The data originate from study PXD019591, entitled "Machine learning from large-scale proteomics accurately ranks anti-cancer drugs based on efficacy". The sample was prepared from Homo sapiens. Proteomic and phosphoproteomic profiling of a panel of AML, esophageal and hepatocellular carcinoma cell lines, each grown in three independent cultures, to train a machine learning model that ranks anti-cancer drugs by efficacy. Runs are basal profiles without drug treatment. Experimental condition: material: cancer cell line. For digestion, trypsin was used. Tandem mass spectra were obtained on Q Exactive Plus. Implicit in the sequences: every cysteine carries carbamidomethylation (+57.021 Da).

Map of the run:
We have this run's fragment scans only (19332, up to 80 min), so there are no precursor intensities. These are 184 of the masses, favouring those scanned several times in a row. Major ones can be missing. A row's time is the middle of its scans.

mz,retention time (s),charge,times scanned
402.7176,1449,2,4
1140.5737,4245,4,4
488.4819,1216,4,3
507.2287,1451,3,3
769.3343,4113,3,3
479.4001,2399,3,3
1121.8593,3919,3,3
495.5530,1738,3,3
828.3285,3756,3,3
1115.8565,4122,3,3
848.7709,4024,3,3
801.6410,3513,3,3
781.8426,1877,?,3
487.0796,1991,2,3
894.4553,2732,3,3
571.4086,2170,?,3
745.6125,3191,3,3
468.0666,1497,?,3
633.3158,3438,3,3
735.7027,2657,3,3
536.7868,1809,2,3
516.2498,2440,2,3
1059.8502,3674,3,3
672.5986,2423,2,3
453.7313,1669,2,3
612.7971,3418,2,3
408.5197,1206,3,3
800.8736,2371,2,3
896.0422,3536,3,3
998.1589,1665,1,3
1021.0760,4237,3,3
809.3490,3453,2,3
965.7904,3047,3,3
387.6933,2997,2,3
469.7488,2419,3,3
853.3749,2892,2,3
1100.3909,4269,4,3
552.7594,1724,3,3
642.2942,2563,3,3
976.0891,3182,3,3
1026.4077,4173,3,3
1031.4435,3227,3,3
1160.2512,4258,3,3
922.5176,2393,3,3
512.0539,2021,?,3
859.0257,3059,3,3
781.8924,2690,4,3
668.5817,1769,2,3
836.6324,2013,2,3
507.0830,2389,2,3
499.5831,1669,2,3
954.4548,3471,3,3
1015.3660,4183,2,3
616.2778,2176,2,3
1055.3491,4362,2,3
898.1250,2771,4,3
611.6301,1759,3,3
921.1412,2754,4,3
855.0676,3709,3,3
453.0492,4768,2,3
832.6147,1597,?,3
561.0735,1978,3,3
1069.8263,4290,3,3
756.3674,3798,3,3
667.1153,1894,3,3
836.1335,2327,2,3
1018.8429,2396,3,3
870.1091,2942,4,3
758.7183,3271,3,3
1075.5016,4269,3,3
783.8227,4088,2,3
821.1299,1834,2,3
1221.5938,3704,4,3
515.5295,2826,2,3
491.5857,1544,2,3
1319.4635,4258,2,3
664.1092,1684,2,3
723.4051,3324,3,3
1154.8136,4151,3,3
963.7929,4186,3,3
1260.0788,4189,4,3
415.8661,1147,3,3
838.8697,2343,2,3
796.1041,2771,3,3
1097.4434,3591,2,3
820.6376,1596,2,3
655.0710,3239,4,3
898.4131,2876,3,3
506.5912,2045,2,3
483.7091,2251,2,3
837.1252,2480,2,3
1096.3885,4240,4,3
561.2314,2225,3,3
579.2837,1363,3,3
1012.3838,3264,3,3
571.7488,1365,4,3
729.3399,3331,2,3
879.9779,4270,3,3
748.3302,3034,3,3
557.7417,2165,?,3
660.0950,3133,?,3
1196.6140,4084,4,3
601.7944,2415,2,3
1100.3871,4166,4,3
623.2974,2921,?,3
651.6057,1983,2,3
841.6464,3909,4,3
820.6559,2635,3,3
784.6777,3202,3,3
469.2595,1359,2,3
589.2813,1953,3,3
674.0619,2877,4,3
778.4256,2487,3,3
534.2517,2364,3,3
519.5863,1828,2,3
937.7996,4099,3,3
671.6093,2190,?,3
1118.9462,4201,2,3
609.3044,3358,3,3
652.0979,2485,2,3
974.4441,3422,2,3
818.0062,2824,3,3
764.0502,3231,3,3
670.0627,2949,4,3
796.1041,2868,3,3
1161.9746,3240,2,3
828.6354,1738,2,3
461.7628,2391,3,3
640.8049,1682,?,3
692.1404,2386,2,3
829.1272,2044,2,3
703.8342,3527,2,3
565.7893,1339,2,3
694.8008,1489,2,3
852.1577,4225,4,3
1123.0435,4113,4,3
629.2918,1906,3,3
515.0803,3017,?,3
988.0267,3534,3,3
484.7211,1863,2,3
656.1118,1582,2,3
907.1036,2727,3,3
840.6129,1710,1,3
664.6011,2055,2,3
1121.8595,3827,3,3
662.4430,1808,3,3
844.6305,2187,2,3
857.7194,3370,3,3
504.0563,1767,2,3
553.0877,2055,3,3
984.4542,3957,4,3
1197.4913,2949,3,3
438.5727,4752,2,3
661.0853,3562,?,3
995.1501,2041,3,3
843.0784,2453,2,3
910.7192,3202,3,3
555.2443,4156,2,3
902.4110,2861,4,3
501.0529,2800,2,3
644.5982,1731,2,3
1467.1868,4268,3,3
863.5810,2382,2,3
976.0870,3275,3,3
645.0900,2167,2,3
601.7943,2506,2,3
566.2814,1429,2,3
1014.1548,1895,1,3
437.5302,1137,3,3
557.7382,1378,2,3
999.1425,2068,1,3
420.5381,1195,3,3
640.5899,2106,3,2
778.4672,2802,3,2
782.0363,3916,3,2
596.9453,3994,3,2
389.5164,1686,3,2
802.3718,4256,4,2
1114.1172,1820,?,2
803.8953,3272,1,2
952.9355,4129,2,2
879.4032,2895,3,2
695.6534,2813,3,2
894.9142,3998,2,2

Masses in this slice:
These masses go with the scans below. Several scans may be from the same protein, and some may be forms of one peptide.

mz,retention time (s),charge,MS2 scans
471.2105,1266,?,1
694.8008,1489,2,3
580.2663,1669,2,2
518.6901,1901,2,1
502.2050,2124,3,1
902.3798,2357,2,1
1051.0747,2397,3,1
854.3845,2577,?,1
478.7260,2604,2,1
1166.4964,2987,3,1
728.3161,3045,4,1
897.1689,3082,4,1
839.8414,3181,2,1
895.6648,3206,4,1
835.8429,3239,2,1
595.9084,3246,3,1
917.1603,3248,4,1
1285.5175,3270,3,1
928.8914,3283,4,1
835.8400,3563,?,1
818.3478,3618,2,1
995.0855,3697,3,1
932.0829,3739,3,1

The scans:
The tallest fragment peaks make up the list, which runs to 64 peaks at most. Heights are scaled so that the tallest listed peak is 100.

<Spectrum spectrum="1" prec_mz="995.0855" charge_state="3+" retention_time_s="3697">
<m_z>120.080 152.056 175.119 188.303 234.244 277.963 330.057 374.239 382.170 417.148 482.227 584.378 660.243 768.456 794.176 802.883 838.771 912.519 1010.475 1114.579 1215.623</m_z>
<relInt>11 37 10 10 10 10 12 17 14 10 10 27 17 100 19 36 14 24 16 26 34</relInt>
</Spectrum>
Identified fragments: {"y4": 374.239, "y6": 584.378, "y8": 768.456, "y10": 912.519, "y12": 1114.579, "y13": 1215.623, "b6-H3PO4": 660.243, "immonium F": 120.080}
ID: M(+15.99)QNNSS(+79.97)PSIS(+79.97)PNTSFTSDGSPSPLGGIK (confidence 35%) or M(+15.99)QNNS(+79.97)SPSIS(+79.97)PNTSFTSDGSPSPLGGIK (confidence 10%) or M(+15.99)QNNSS(+79.97)PS(+79.97)ISPNTSFTSDGSPSPLGGIK (confidence 5%) or M(+15.99)QNNSS(+79.97)PSISPNTS(+79.97)FTSDGSPSPLGGIK (confidence 5%) or none of these (confidence 45%)
Same sequence; the site is what is uncertain.
Source protein: 5'-3' exoribonuclease 2 (XRN2, Q9H0D6), if the peptide is right

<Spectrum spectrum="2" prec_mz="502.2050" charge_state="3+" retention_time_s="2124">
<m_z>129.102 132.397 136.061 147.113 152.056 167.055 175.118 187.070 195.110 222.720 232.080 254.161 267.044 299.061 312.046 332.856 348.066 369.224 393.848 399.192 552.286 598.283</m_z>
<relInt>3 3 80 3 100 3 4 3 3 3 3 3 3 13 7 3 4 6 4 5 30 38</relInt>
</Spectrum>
Identified fragments: none
ID: no confident match

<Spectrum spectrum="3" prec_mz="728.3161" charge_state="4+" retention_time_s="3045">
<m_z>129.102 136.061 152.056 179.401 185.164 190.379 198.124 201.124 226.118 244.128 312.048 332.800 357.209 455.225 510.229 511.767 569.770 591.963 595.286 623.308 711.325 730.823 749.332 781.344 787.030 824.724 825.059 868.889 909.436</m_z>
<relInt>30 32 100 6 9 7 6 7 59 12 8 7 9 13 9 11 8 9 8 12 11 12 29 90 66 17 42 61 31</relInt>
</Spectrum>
Identified fragments: none
ID: unassigned

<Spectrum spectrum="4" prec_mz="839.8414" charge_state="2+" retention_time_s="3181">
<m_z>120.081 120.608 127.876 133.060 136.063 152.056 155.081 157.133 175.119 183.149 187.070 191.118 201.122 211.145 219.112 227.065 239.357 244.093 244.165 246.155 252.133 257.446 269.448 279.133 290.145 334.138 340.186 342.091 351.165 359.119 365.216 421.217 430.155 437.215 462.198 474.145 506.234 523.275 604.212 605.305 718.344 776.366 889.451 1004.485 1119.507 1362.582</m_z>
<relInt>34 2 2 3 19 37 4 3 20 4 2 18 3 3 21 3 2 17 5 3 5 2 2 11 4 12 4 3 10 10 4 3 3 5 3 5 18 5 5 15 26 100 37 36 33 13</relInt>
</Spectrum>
Identified fragments: {"y1": 175.119, "y2": 290.145, "y3": 437.215, "y4": 604.212, "b2": 219.112, "b3": 334.138, "b4": 462.198, "y4-H3PO4": 506.234, "y5-H3PO4": 605.305, "y7-H3PO4": 776.366, "y8-H3PO4": 889.451, "y9-H3PO4": 1004.485, "y10-H3PO4": 1119.507, "y12-H3PO4": 1362.582, "a2": 191.118, "int AD": 187.070, "int DQ": 244.093, "int DQD": 359.119, "int ADQD": 430.155, "int DQDD": 474.145, "immonium F": 120.081}
ID: FADQDDIGNVS(+79.97)FDR (confidence 99%)
Source protein: Serine/threonine-protein phosphatase 6 regulatory subunit 3 (PPP6R3, Q5H9R7)

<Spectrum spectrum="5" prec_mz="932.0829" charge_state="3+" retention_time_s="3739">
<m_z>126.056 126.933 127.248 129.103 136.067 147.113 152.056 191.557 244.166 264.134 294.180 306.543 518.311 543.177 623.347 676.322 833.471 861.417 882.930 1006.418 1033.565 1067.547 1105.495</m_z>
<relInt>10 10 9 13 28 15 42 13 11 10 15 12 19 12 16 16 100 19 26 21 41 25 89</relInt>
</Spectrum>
Identified fragments: {"y1": 147.113, "y2": 294.180, "y5": 623.347, "y7": 833.471, "y9": 1033.565, "b5": 518.311, "b10": 1105.495, "y1-H2O": 129.103}
ID: VPLAHPEDMDPS(+79.97)DNYAEPIDTIFK (confidence 75%) or VPLAHPEDMDPSDNY(+79.97)AEPIDTIFK (confidence 15%)
Same sequence; the site is what is uncertain.
Source protein: Rho GTPase-activating protein 5 (ARHGAP5, Q13017)

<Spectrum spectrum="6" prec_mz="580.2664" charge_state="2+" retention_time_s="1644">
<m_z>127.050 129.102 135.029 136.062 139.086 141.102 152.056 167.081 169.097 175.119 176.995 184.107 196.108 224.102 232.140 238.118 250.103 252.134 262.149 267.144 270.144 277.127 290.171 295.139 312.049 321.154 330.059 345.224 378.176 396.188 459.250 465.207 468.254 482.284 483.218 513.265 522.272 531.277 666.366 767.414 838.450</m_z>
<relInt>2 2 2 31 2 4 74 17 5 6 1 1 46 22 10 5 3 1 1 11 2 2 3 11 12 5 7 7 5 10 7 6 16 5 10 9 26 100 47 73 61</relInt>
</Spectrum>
Identified fragments: {"y1": 175.119, "y2": 232.140, "y3": 345.224, "y4": 482.284, "y5++": 290.171, "y6": 666.366, "y7": 767.414, "y8": 838.450, "y9++": 468.254, "y9-H2O++": 459.250, "b2-H3PO4": 127.050, "b3-H3PO4": 224.102, "b4-H3PO4": 295.139, "b5-H3PO4": 396.188, "b6-H3PO4": 483.218, "parent-H3PO4++": 531.277, "int PA-CO": 141.102, "int PA": 169.097, "int PAT-H2O": 252.134, "int PAT": 270.144}
ID: GS(+79.97)PATSPHLGR (confidence 99%)
Source protein: Ras and Rab interactor 1 (RIN1, Q13671)

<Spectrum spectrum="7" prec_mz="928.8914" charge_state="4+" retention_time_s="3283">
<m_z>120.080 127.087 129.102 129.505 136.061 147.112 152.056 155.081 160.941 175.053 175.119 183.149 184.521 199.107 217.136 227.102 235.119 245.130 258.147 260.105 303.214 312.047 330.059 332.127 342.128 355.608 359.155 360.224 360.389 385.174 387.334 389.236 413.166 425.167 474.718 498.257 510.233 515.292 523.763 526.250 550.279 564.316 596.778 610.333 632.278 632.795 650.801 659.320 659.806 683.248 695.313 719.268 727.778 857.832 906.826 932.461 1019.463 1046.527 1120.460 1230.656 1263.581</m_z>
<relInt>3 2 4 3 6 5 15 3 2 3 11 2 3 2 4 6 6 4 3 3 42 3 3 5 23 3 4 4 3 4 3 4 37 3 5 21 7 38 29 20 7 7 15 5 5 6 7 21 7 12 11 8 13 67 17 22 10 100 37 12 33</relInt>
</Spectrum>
Identified fragments: {"y1": 147.112, "y7++": 474.718, "b17++": 1019.463, "y1-H2O": 129.102}
ID: NTM(+15.99)LSLCLENAELKEQM(+15.99)GEAMS(+79.97)DGWEIEEDK (confidence 30%) or NTM(+15.99)LS(+79.97)LCLENAELKEQM(+15.99)GEAMSDGWEIEEDK (confidence 10%) or NTM(+15.99)LSLCLENAELKEQMGEAM(+15.99)S(+79.97)DGWEIEEDK (confidence 10%) or NT(+79.97)M(+15.99)LSLCLENAELKEQM(+15.99)GEAMSDGWEIEEDK (confidence 5%) or none of these (confidence 45%)
Same sequence; the site is what is uncertain.
Source protein: Myomegalin (PDE4DIP, Q5VU43), if the peptide is right

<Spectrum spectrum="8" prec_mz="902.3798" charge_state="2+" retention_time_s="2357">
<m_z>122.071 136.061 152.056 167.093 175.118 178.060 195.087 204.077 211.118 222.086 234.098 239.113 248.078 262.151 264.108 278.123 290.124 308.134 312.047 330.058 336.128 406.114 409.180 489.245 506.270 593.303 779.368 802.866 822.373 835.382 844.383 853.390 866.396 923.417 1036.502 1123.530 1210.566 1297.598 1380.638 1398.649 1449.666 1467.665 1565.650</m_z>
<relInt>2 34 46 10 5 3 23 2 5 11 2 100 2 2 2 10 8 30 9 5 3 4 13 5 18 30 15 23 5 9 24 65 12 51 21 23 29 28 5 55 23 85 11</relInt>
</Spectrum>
Identified fragments: {"y1": 175.118, "y2": 262.151, "y4": 506.270, "y5": 593.303, "y7": 779.368, "y8": 866.396, "y9": 923.417, "y10": 1036.502, "y11": 1123.530, "y12": 1210.566, "y13": 1297.598, "y14": 1398.649, "y15": 1565.650, "b2": 239.113, "b3": 406.114, "y4-NH3": 489.245, "y14-H2O": 1380.638, "y15-H3PO4": 1467.665, "y16-H3PO4++": 802.866, "b3-H3PO4": 308.134, "b4-H3PO4": 409.180, "a2": 211.118, "parent-H3PO4++": 853.390}
ID: THS(+79.97)TSSSLGSGESPFSR (confidence 98%)
Source protein: Protein NDRG3 (NDRG3, Q9UGV2)

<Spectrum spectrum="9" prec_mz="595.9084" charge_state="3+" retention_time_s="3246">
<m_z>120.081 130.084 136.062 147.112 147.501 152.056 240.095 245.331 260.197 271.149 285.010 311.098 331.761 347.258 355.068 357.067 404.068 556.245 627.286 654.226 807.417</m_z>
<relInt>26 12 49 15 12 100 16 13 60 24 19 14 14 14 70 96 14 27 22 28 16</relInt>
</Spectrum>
Identified fragments: {"y1": 147.112, "y2": 260.197, "y7": 807.417, "b2": 271.149, "b5": 654.226, "y1-NH3": 130.084, "b5-H3PO4": 556.245, "b6-H3PO4": 627.286, "immonium F": 120.081}
ID: RNS(+79.97)SEAS(+79.97)SGDFLDLK (confidence 30%) or RNS(+79.97)SEASS(+79.97)GDFLDLK (confidence 30%) or RNSS(+79.97)EAS(+79.97)SGDFLDLK (confidence 15%) or RNSS(+79.97)EASS(+79.97)GDFLDLK (confidence 15%)
Same sequence; the site is what is uncertain.
Source protein: Jupiter microtubule associated homolog 1 (JPT1, Q9UK76)

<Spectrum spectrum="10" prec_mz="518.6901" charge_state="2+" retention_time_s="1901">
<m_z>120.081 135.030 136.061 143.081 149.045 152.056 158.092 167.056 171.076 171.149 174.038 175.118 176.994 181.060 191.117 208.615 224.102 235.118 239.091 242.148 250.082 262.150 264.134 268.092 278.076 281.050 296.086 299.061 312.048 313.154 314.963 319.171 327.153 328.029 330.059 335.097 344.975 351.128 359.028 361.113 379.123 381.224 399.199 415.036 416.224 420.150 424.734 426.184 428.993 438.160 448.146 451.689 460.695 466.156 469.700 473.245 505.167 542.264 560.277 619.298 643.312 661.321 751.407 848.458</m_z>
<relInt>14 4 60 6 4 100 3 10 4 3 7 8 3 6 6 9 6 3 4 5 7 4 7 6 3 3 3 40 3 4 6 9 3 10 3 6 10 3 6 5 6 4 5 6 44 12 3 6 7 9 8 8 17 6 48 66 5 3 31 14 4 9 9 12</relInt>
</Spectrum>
Identified fragments: none
ID: no reliable match

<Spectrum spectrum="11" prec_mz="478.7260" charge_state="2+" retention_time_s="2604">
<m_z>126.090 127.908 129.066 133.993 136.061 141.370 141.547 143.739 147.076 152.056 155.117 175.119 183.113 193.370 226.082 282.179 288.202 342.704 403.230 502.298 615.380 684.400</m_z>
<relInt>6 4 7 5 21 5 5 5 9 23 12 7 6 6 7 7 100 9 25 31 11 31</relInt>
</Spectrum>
Identified fragments: {"y1": 175.119, "y2": 288.202, "y3": 403.230, "y4": 502.298, "y5": 615.380, "y6-H3PO4": 684.400, "y6-H3PO4++": 342.704, "a2": 147.076}
ID: SSS(+79.97)LVDIR (confidence 90%)
Source protein: Alsin (ALS2, Q96Q42)

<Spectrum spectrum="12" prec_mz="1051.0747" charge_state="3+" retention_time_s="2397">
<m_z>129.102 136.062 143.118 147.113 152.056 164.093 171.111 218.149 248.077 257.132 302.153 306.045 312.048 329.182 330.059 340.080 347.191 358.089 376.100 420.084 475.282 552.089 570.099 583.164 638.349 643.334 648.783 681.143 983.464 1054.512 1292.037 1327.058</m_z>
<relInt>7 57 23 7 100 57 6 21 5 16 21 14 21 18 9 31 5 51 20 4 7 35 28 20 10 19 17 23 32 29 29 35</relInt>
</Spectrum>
Identified fragments: {"y1": 147.113, "y2": 218.149, "y3": 347.191, "y4": 475.282, "y5": 638.349, "y8": 983.464, "b2": 171.111, "b3": 302.153, "b7": 643.334, "b11": 1054.512, "y1-H2O": 129.102, "y3-H2O": 329.182, "y11-H3PO4++": 648.783, "a2": 143.118}
ID: GLMAGGRPEGQYS(+79.97)EDEDT(+79.97)DTDEYKEAK (confidence 60%) or GLMAGGRPEGQY(+79.97)SEDEDT(+79.97)DTDEYKEAK (confidence 20%) or GLMAGGRPEGQY(+79.97)S(+79.97)EDEDTDTDEYKEAK (confidence 10%) or none of these (confidence 10%)
Same sequence; the site is what is uncertain.
Source protein: Chaperone Ric-8A (RIC8A, Q9NPQ8)

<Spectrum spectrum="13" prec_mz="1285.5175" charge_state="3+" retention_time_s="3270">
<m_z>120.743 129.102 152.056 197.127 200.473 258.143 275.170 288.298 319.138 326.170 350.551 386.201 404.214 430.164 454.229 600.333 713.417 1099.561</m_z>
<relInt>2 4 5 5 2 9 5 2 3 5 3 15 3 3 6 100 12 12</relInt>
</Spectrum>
Identified fragments: {"y2": 275.170, "y3": 404.214, "y5": 600.333, "y6": 713.417, "y9": 1099.561, "b3": 319.138, "y1-H2O": 129.102, "y2-NH3": 258.143, "y3-H2O": 386.201, "int PV": 197.127, "int PVE": 326.170, "int PVEQ": 454.229}
ID: NGFPHPEPDCNPS(+79.97)EAASEESNS(+79.97)EIEQEIPVEQK (confidence 10%) or NGFPHPEPDCNPSEAAS(+79.97)EESNS(+79.97)EIEQEIPVEQK (confidence 10%) or NGFPHPEPDCNPSEAASEES(+79.97)NS(+79.97)EIEQEIPVEQK (confidence 10%) or NGFPHPEPDCNPS(+79.97)EAASEES(+79.97)NSEIEQEIPVEQK (confidence 10%) or none of these (confidence 60%)
Same sequence; the site is what is uncertain.
Source protein: Nucleolar RNA helicase 2 (DDX21, Q9NR30), if the peptide is right

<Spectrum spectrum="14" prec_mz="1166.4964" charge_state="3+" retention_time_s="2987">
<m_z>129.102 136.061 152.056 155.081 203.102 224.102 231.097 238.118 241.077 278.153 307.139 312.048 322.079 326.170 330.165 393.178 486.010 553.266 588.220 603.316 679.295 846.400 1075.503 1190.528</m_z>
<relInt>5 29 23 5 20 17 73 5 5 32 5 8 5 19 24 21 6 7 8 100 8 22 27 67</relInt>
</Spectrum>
Identified fragments: {"y2": 278.153, "y3": 393.178, "y5": 603.316, "y7": 846.400, "y9": 1075.503, "y10": 1190.528, "b2": 231.097, "b3": 330.165, "y1-H2O": 129.102, "a2": 203.102, "int PG": 155.081, "int PGS(+79.97)": 322.079, "int EVP": 326.170}
ID: TEVPGS(+79.97)PAGTEGNCQEATGPSTVDTQNEPLDMK (confidence 50%) or TEVPGSPAGTEGNCQEATGPS(+79.97)TVDTQNEPLDMK (confidence 15%) or TEVPGSPAGTEGNCQEAT(+79.97)GPSTVDTQNEPLDMK (confidence 10%) or TEVPGSPAGT(+79.97)EGNCQEATGPSTVDTQNEPLDMK (confidence 5%) or none of these (confidence 20%)
Same sequence; the site is what is uncertain.
Source protein: Leucine-rich repeat flightless-interacting protein 1 (LRRFIP1, Q32MZ4)

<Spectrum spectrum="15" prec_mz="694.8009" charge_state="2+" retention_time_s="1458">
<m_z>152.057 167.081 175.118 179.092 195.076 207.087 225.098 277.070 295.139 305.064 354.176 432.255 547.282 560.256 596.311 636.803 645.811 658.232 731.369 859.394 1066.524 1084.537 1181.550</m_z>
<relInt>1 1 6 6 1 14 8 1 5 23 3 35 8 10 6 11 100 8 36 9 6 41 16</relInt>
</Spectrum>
Identified fragments: none
ID: no reliable match

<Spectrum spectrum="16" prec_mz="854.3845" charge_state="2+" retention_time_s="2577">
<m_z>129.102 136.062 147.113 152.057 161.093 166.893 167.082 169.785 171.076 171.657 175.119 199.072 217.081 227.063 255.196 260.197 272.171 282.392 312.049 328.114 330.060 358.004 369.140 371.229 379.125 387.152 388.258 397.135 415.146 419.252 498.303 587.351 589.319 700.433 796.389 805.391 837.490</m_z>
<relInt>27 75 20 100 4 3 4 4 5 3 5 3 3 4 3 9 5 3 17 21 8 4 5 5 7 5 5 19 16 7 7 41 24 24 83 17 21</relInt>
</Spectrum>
Identified fragments: {"y1": 147.113, "y2": 260.197, "y3": 388.258, "y5": 587.351, "y6": 700.433, "y7": 837.490, "y7++": 419.252, "b2": 227.063, "b3": 328.114, "b4": 415.146, "y1-H2O": 129.102, "y3-NH3": 371.229, "y4-H2O": 498.303, "b4-H2O": 397.135, "a2": 199.072, "a4": 387.152, "parent-H3PO4++": 805.391}
ID: (-17.03)-QDTSSS(+79.97)TTHLAQQLK (confidence 35%) or (-17.03)-QDTS(+79.97)SSTTHLAQQLK (confidence 30%) or (-17.03)-QDTSS(+79.97)STTHLAQQLK (confidence 15%) or (-17.03)-QDTSSST(+79.97)THLAQQLK (confidence 15%)
Same sequence; the site is what is uncertain.
Source protein: Anillin (ANLN, Q9NQW6)

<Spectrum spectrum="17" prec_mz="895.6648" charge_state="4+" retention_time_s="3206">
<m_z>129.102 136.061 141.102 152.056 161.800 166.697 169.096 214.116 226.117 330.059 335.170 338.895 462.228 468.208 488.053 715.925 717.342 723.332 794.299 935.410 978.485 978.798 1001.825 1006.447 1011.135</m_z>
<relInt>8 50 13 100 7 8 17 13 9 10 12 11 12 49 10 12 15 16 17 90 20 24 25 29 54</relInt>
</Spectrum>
Identified fragments: {"y4": 462.228}
ID: RPWEGKTAAS(+79.97)PQYSEPESSEPLEAKQGPETGR (confidence 20%) or GGAGPSPASHGPT(+79.97)HGPSDPRTCLPGRGAGGMRPHGR (confidence 10%) or RPWEGKTAASPQY(+79.97)SEPESSEPLEAKQGPETGR (confidence 5%) or RPWEGKT(+79.97)AASPQYSEPESSEPLEAKQGPETGR (confidence 5%) or none of these (confidence 60%)
Source protein: Radial spoke head protein 4 homolog A (RSPH4A, Q5TD94), if the peptide is right

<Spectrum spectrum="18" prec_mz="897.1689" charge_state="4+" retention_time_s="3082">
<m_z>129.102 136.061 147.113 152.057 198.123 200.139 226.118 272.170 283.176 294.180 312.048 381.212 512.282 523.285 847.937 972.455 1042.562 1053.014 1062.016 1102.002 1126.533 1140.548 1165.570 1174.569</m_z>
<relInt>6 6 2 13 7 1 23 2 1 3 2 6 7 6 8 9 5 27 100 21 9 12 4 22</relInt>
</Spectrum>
Identified fragments: {"y1": 147.113, "y2": 294.180, "y3": 381.212, "y5": 523.285, "y10": 1126.533, "y19++": 1062.016, "y21++": 1174.569, "b2": 200.139, "y1-H2O": 129.102, "y19-H2O++": 1053.014, "y21-H2O++": 1165.570, "b3-H2O": 283.176, "b5-H3PO4": 512.282, "b9-H3PO4": 972.455, "b11-H3PO4": 1140.548, "int PQ-CO": 198.123, "int PQ": 226.118}
ID: AKTQT(+79.97)PPVS(+79.97)PAPQPTEERLPSSPVYEDAASFK (confidence 60%) or AKT(+79.97)QTPPVS(+79.97)PAPQPTEERLPSSPVYEDAASFK (confidence 30%)
Same sequence; the site is what is uncertain.
Source protein: Src substrate cortactin (CTTN, Q14247)

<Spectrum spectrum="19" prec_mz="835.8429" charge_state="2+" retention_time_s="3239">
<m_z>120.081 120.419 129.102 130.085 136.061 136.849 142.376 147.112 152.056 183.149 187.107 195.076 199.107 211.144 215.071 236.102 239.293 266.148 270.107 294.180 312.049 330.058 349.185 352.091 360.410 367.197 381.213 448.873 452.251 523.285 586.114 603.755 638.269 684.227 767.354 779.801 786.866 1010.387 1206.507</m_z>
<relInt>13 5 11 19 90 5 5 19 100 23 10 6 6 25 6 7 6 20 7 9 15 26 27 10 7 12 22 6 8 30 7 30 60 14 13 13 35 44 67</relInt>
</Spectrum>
Identified fragments: {"y1": 147.112, "y2": 294.180, "y3": 381.213, "y4": 452.251, "y5": 523.285, "y7": 767.354, "y8": 1010.387, "y10": 1206.507, "y10++": 603.755, "b2": 211.144, "y1-H2O": 129.102, "y1-NH3": 130.085, "y11-H3PO4++": 638.269, "b4-H3PO4": 367.197, "a2": 183.149, "int PSS(+79.97)": 352.091, "int PVY(+79.97)ED": 684.227, "immonium F": 120.081}
ID: LPSS(+79.97)PVY(+79.97)EDAASFK (confidence 85%) or LPS(+79.97)SPVY(+79.97)EDAASFK (confidence 15%)
Same sequence; the site is what is uncertain.
Source protein: Src substrate cortactin (CTTN, Q14247)

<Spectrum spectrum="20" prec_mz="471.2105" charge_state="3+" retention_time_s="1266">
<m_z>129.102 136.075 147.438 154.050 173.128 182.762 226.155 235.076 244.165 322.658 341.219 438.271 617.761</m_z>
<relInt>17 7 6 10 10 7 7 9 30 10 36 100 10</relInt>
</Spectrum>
Identified fragments: {"y2": 244.165, "y3": 341.219, "y4": 438.271, "y1-H2O": 129.102, "y2-H2O": 226.155, "a2": 173.128, "int SM(+15.99)": 235.076}
ID: LSM(+15.99)EDSKS(+79.97)PPPK (confidence 60%) or LSM(+15.99)EDS(+79.97)KSPPPK (confidence 15%) or LS(+79.97)M(+15.99)EDSKSPPPK (confidence 15%)
Same sequence; the site is what is uncertain.
Source protein: Regulation of nuclear pre-mRNA domain-containing protein 1B (RPRD1B, Q9NQG5)

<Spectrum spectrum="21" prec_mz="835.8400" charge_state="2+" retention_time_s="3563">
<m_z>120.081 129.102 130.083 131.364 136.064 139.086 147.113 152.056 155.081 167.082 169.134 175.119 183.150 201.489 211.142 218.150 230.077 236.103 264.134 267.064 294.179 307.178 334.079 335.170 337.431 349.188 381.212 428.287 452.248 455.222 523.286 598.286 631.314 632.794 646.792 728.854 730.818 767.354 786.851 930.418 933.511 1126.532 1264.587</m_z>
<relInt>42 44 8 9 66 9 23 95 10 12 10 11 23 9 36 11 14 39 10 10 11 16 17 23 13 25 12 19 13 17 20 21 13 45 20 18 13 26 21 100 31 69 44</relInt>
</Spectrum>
Same precursor as scan 19, but 5 min later. A modification may sit on another residue here, which would move the fragments between the two sites. The peaks in common include scan 19's b2, y1, y2, y3, y4, y5 and y7.
Identified fragments: {"y1": 147.113, "y2": 294.179, "y3": 381.212, "y4": 452.248, "y5": 523.286, "y7": 767.354, "y8": 930.418, "y10": 1126.532, "b2": 211.142, "y1-H2O": 129.102, "y11-H3PO4++": 598.286, "a2": 183.150, "parent-H3PO4++": 786.851, "immonium F": 120.081}
ID: LPS(+79.97)S(+79.97)PVYEDAASFK (confidence 99%)
Source protein: Src substrate cortactin (CTTN, Q14247)

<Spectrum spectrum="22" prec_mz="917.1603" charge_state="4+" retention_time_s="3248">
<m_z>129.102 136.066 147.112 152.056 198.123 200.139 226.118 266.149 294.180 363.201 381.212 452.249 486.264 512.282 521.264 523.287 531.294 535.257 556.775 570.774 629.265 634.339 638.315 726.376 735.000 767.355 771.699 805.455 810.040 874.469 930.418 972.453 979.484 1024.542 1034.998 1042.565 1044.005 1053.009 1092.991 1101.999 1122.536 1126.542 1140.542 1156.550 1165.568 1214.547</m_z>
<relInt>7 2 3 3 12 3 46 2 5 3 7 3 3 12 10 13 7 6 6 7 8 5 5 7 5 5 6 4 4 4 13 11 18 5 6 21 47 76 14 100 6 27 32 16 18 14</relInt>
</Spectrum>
Compared with scan 19, this peptide measures about 1994.94 Da heavier. Shared peaks include that scan's y1, y2, y3, y4, y5 and y7.
Identified fragments: {"y1": 147.112, "y2": 294.180, "y3": 381.212, "y4": 452.249, "y5": 523.287, "y6": 638.315, "y7": 767.355, "y8": 930.418, "y10": 1126.542, "y19++": 1101.999, "y19+++": 735.000, "y21++": 1214.547, "y21+++": 810.040, "b2": 200.139, "y1-H2O": 129.102, "y3-H2O": 363.201, "y19-H3PO4++": 1053.009, "y19-H2O++": 1092.991, "y21-H3PO4++": 1165.568, "b5-H3PO4": 512.282, "b8-H3PO4": 805.455, "b9-H3PO4": 972.453, "b10-H3PO4++": 535.257, "b11-H3PO4": 1140.542, "b11-H3PO4++": 570.774, "int PQ-CO": 198.123, "int PQ": 226.118, "int PAP": 266.149, "int PPVS(+79.97)PA": 629.265, "int PTEERL": 726.376}
ID: AKTQT(+79.97)PPVS(+79.97)PAPQPTEERLPSS(+79.97)PVYEDAASFK (confidence 65%) or AKT(+79.97)QTPPVS(+79.97)PAPQPTEERLPSS(+79.97)PVYEDAASFK (confidence 15%) or AKTQT(+79.97)PPVS(+79.97)PAPQPTEERLPS(+79.97)SPVYEDAASFK (confidence 15%)
Same sequence; the site is what is uncertain.
Source protein: Src substrate cortactin (CTTN, Q14247)

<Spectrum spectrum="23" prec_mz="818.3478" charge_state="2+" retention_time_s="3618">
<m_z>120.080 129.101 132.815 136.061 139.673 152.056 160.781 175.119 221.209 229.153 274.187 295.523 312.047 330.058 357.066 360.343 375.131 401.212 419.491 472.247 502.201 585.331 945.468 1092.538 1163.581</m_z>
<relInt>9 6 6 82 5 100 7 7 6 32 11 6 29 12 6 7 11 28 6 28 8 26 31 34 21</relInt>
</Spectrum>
Identified fragments: {"y1": 175.119, "y3": 401.212, "y4": 472.247, "y5": 585.331, "y8": 945.468, "y9": 1092.538, "y10": 1163.581, "b4-H3PO4": 375.131, "immonium F": 120.080}
ID: S(+79.97)M(+15.99)SAAFCSLLAPER (confidence 70%) or SM(+15.99)S(+79.97)AAFCSLLAPER (confidence 25%)
Same sequence; the site is what is uncertain.
Source protein: Ras and Rab interactor 1 (RIN1, Q13671)

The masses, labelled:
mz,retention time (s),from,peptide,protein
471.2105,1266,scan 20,LSM(+15.99)EDSKS(+79.97)PPPK (site uncertain),RPRD1B
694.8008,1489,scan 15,not assigned,-
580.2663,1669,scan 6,GS(+79.97)PATSPHLGR,RIN1
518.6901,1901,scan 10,not assigned,-
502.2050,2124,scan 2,not assigned,-
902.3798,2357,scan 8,THS(+79.97)TSSSLGSGESPFSR,NDRG3
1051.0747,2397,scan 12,GLMAGGRPEGQYS(+79.97)EDEDT(+79.97)DTDEYKEAK (site uncertain),RIC8A
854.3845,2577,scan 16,(-17.03)-QDTSSS(+79.97)TTHLAQQLK (site uncertain),ANLN
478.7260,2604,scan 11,SSS(+79.97)LVDIR,ALS2
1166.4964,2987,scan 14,TEVPGS(+79.97)PAGTEGNCQEATGPSTVDTQNEPLDMK (site uncertain),LRRFIP1
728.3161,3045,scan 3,not assigned,-
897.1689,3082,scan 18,AKTQT(+79.97)PPVS(+79.97)PAPQPTEERLPSSPVYEDAASFK (site uncertain),CTTN
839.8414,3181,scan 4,FADQDDIGNVS(+79.97)FDR,PPP6R3
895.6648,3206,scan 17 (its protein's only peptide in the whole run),RPWEGKTAAS(+79.97)PQYSEPESSEPLEAKQGPETGR (only a guess),"RSPH4A, if the peptide is right (rests on one peptide)"
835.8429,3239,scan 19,LPSS(+79.97)PVY(+79.97)EDAASFK (site uncertain),CTTN
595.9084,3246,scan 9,RNS(+79.97)SEAS(+79.97)SGDFLDLK (site uncertain),JPT1
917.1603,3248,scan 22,AKTQT(+79.97)PPVS(+79.97)PAPQPTEERLPSS(+79.97)PVYEDAASFK (site uncertain),CTTN
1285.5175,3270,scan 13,NGFPHPEPDCNPS(+79.97)EAASEESNS(+79.97)EIEQEIPVEQK (only a guess),"DDX21, if the peptide is right"
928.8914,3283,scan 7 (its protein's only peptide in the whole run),NTM(+15.99)LSLCLENAELKEQM(+15.99)GEAMS(+79.97)DGWEIEEDK (only a guess),"PDE4DIP, if the peptide is right (rests on one peptide)"
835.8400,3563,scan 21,LPS(+79.97)S(+79.97)PVYEDAASFK,CTTN
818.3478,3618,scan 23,S(+79.97)M(+15.99)SAAFCSLLAPER (site uncertain),RIN1
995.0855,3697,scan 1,M(+15.99)QNNSS(+79.97)PSIS(+79.97)PNTSFTSDGSPSPLGGIK (only a guess),"XRN2, if the peptide is right"
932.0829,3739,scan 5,VPLAHPEDMDPS(+79.97)DNYAEPIDTIFK (site uncertain),ARHGAP5

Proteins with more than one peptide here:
- Scans 6 and 23: 2 peptides of Ras and Rab interactor 1 (RIN1, Q13671). These scans cover residues 332-342 and 349-362 of its 783 residues.
- Scans 18, 19, 21 and 22: 2 peptides of Src substrate cortactin (CTTN, Q14247). These scans cover residues 397-428 of its 550 residues.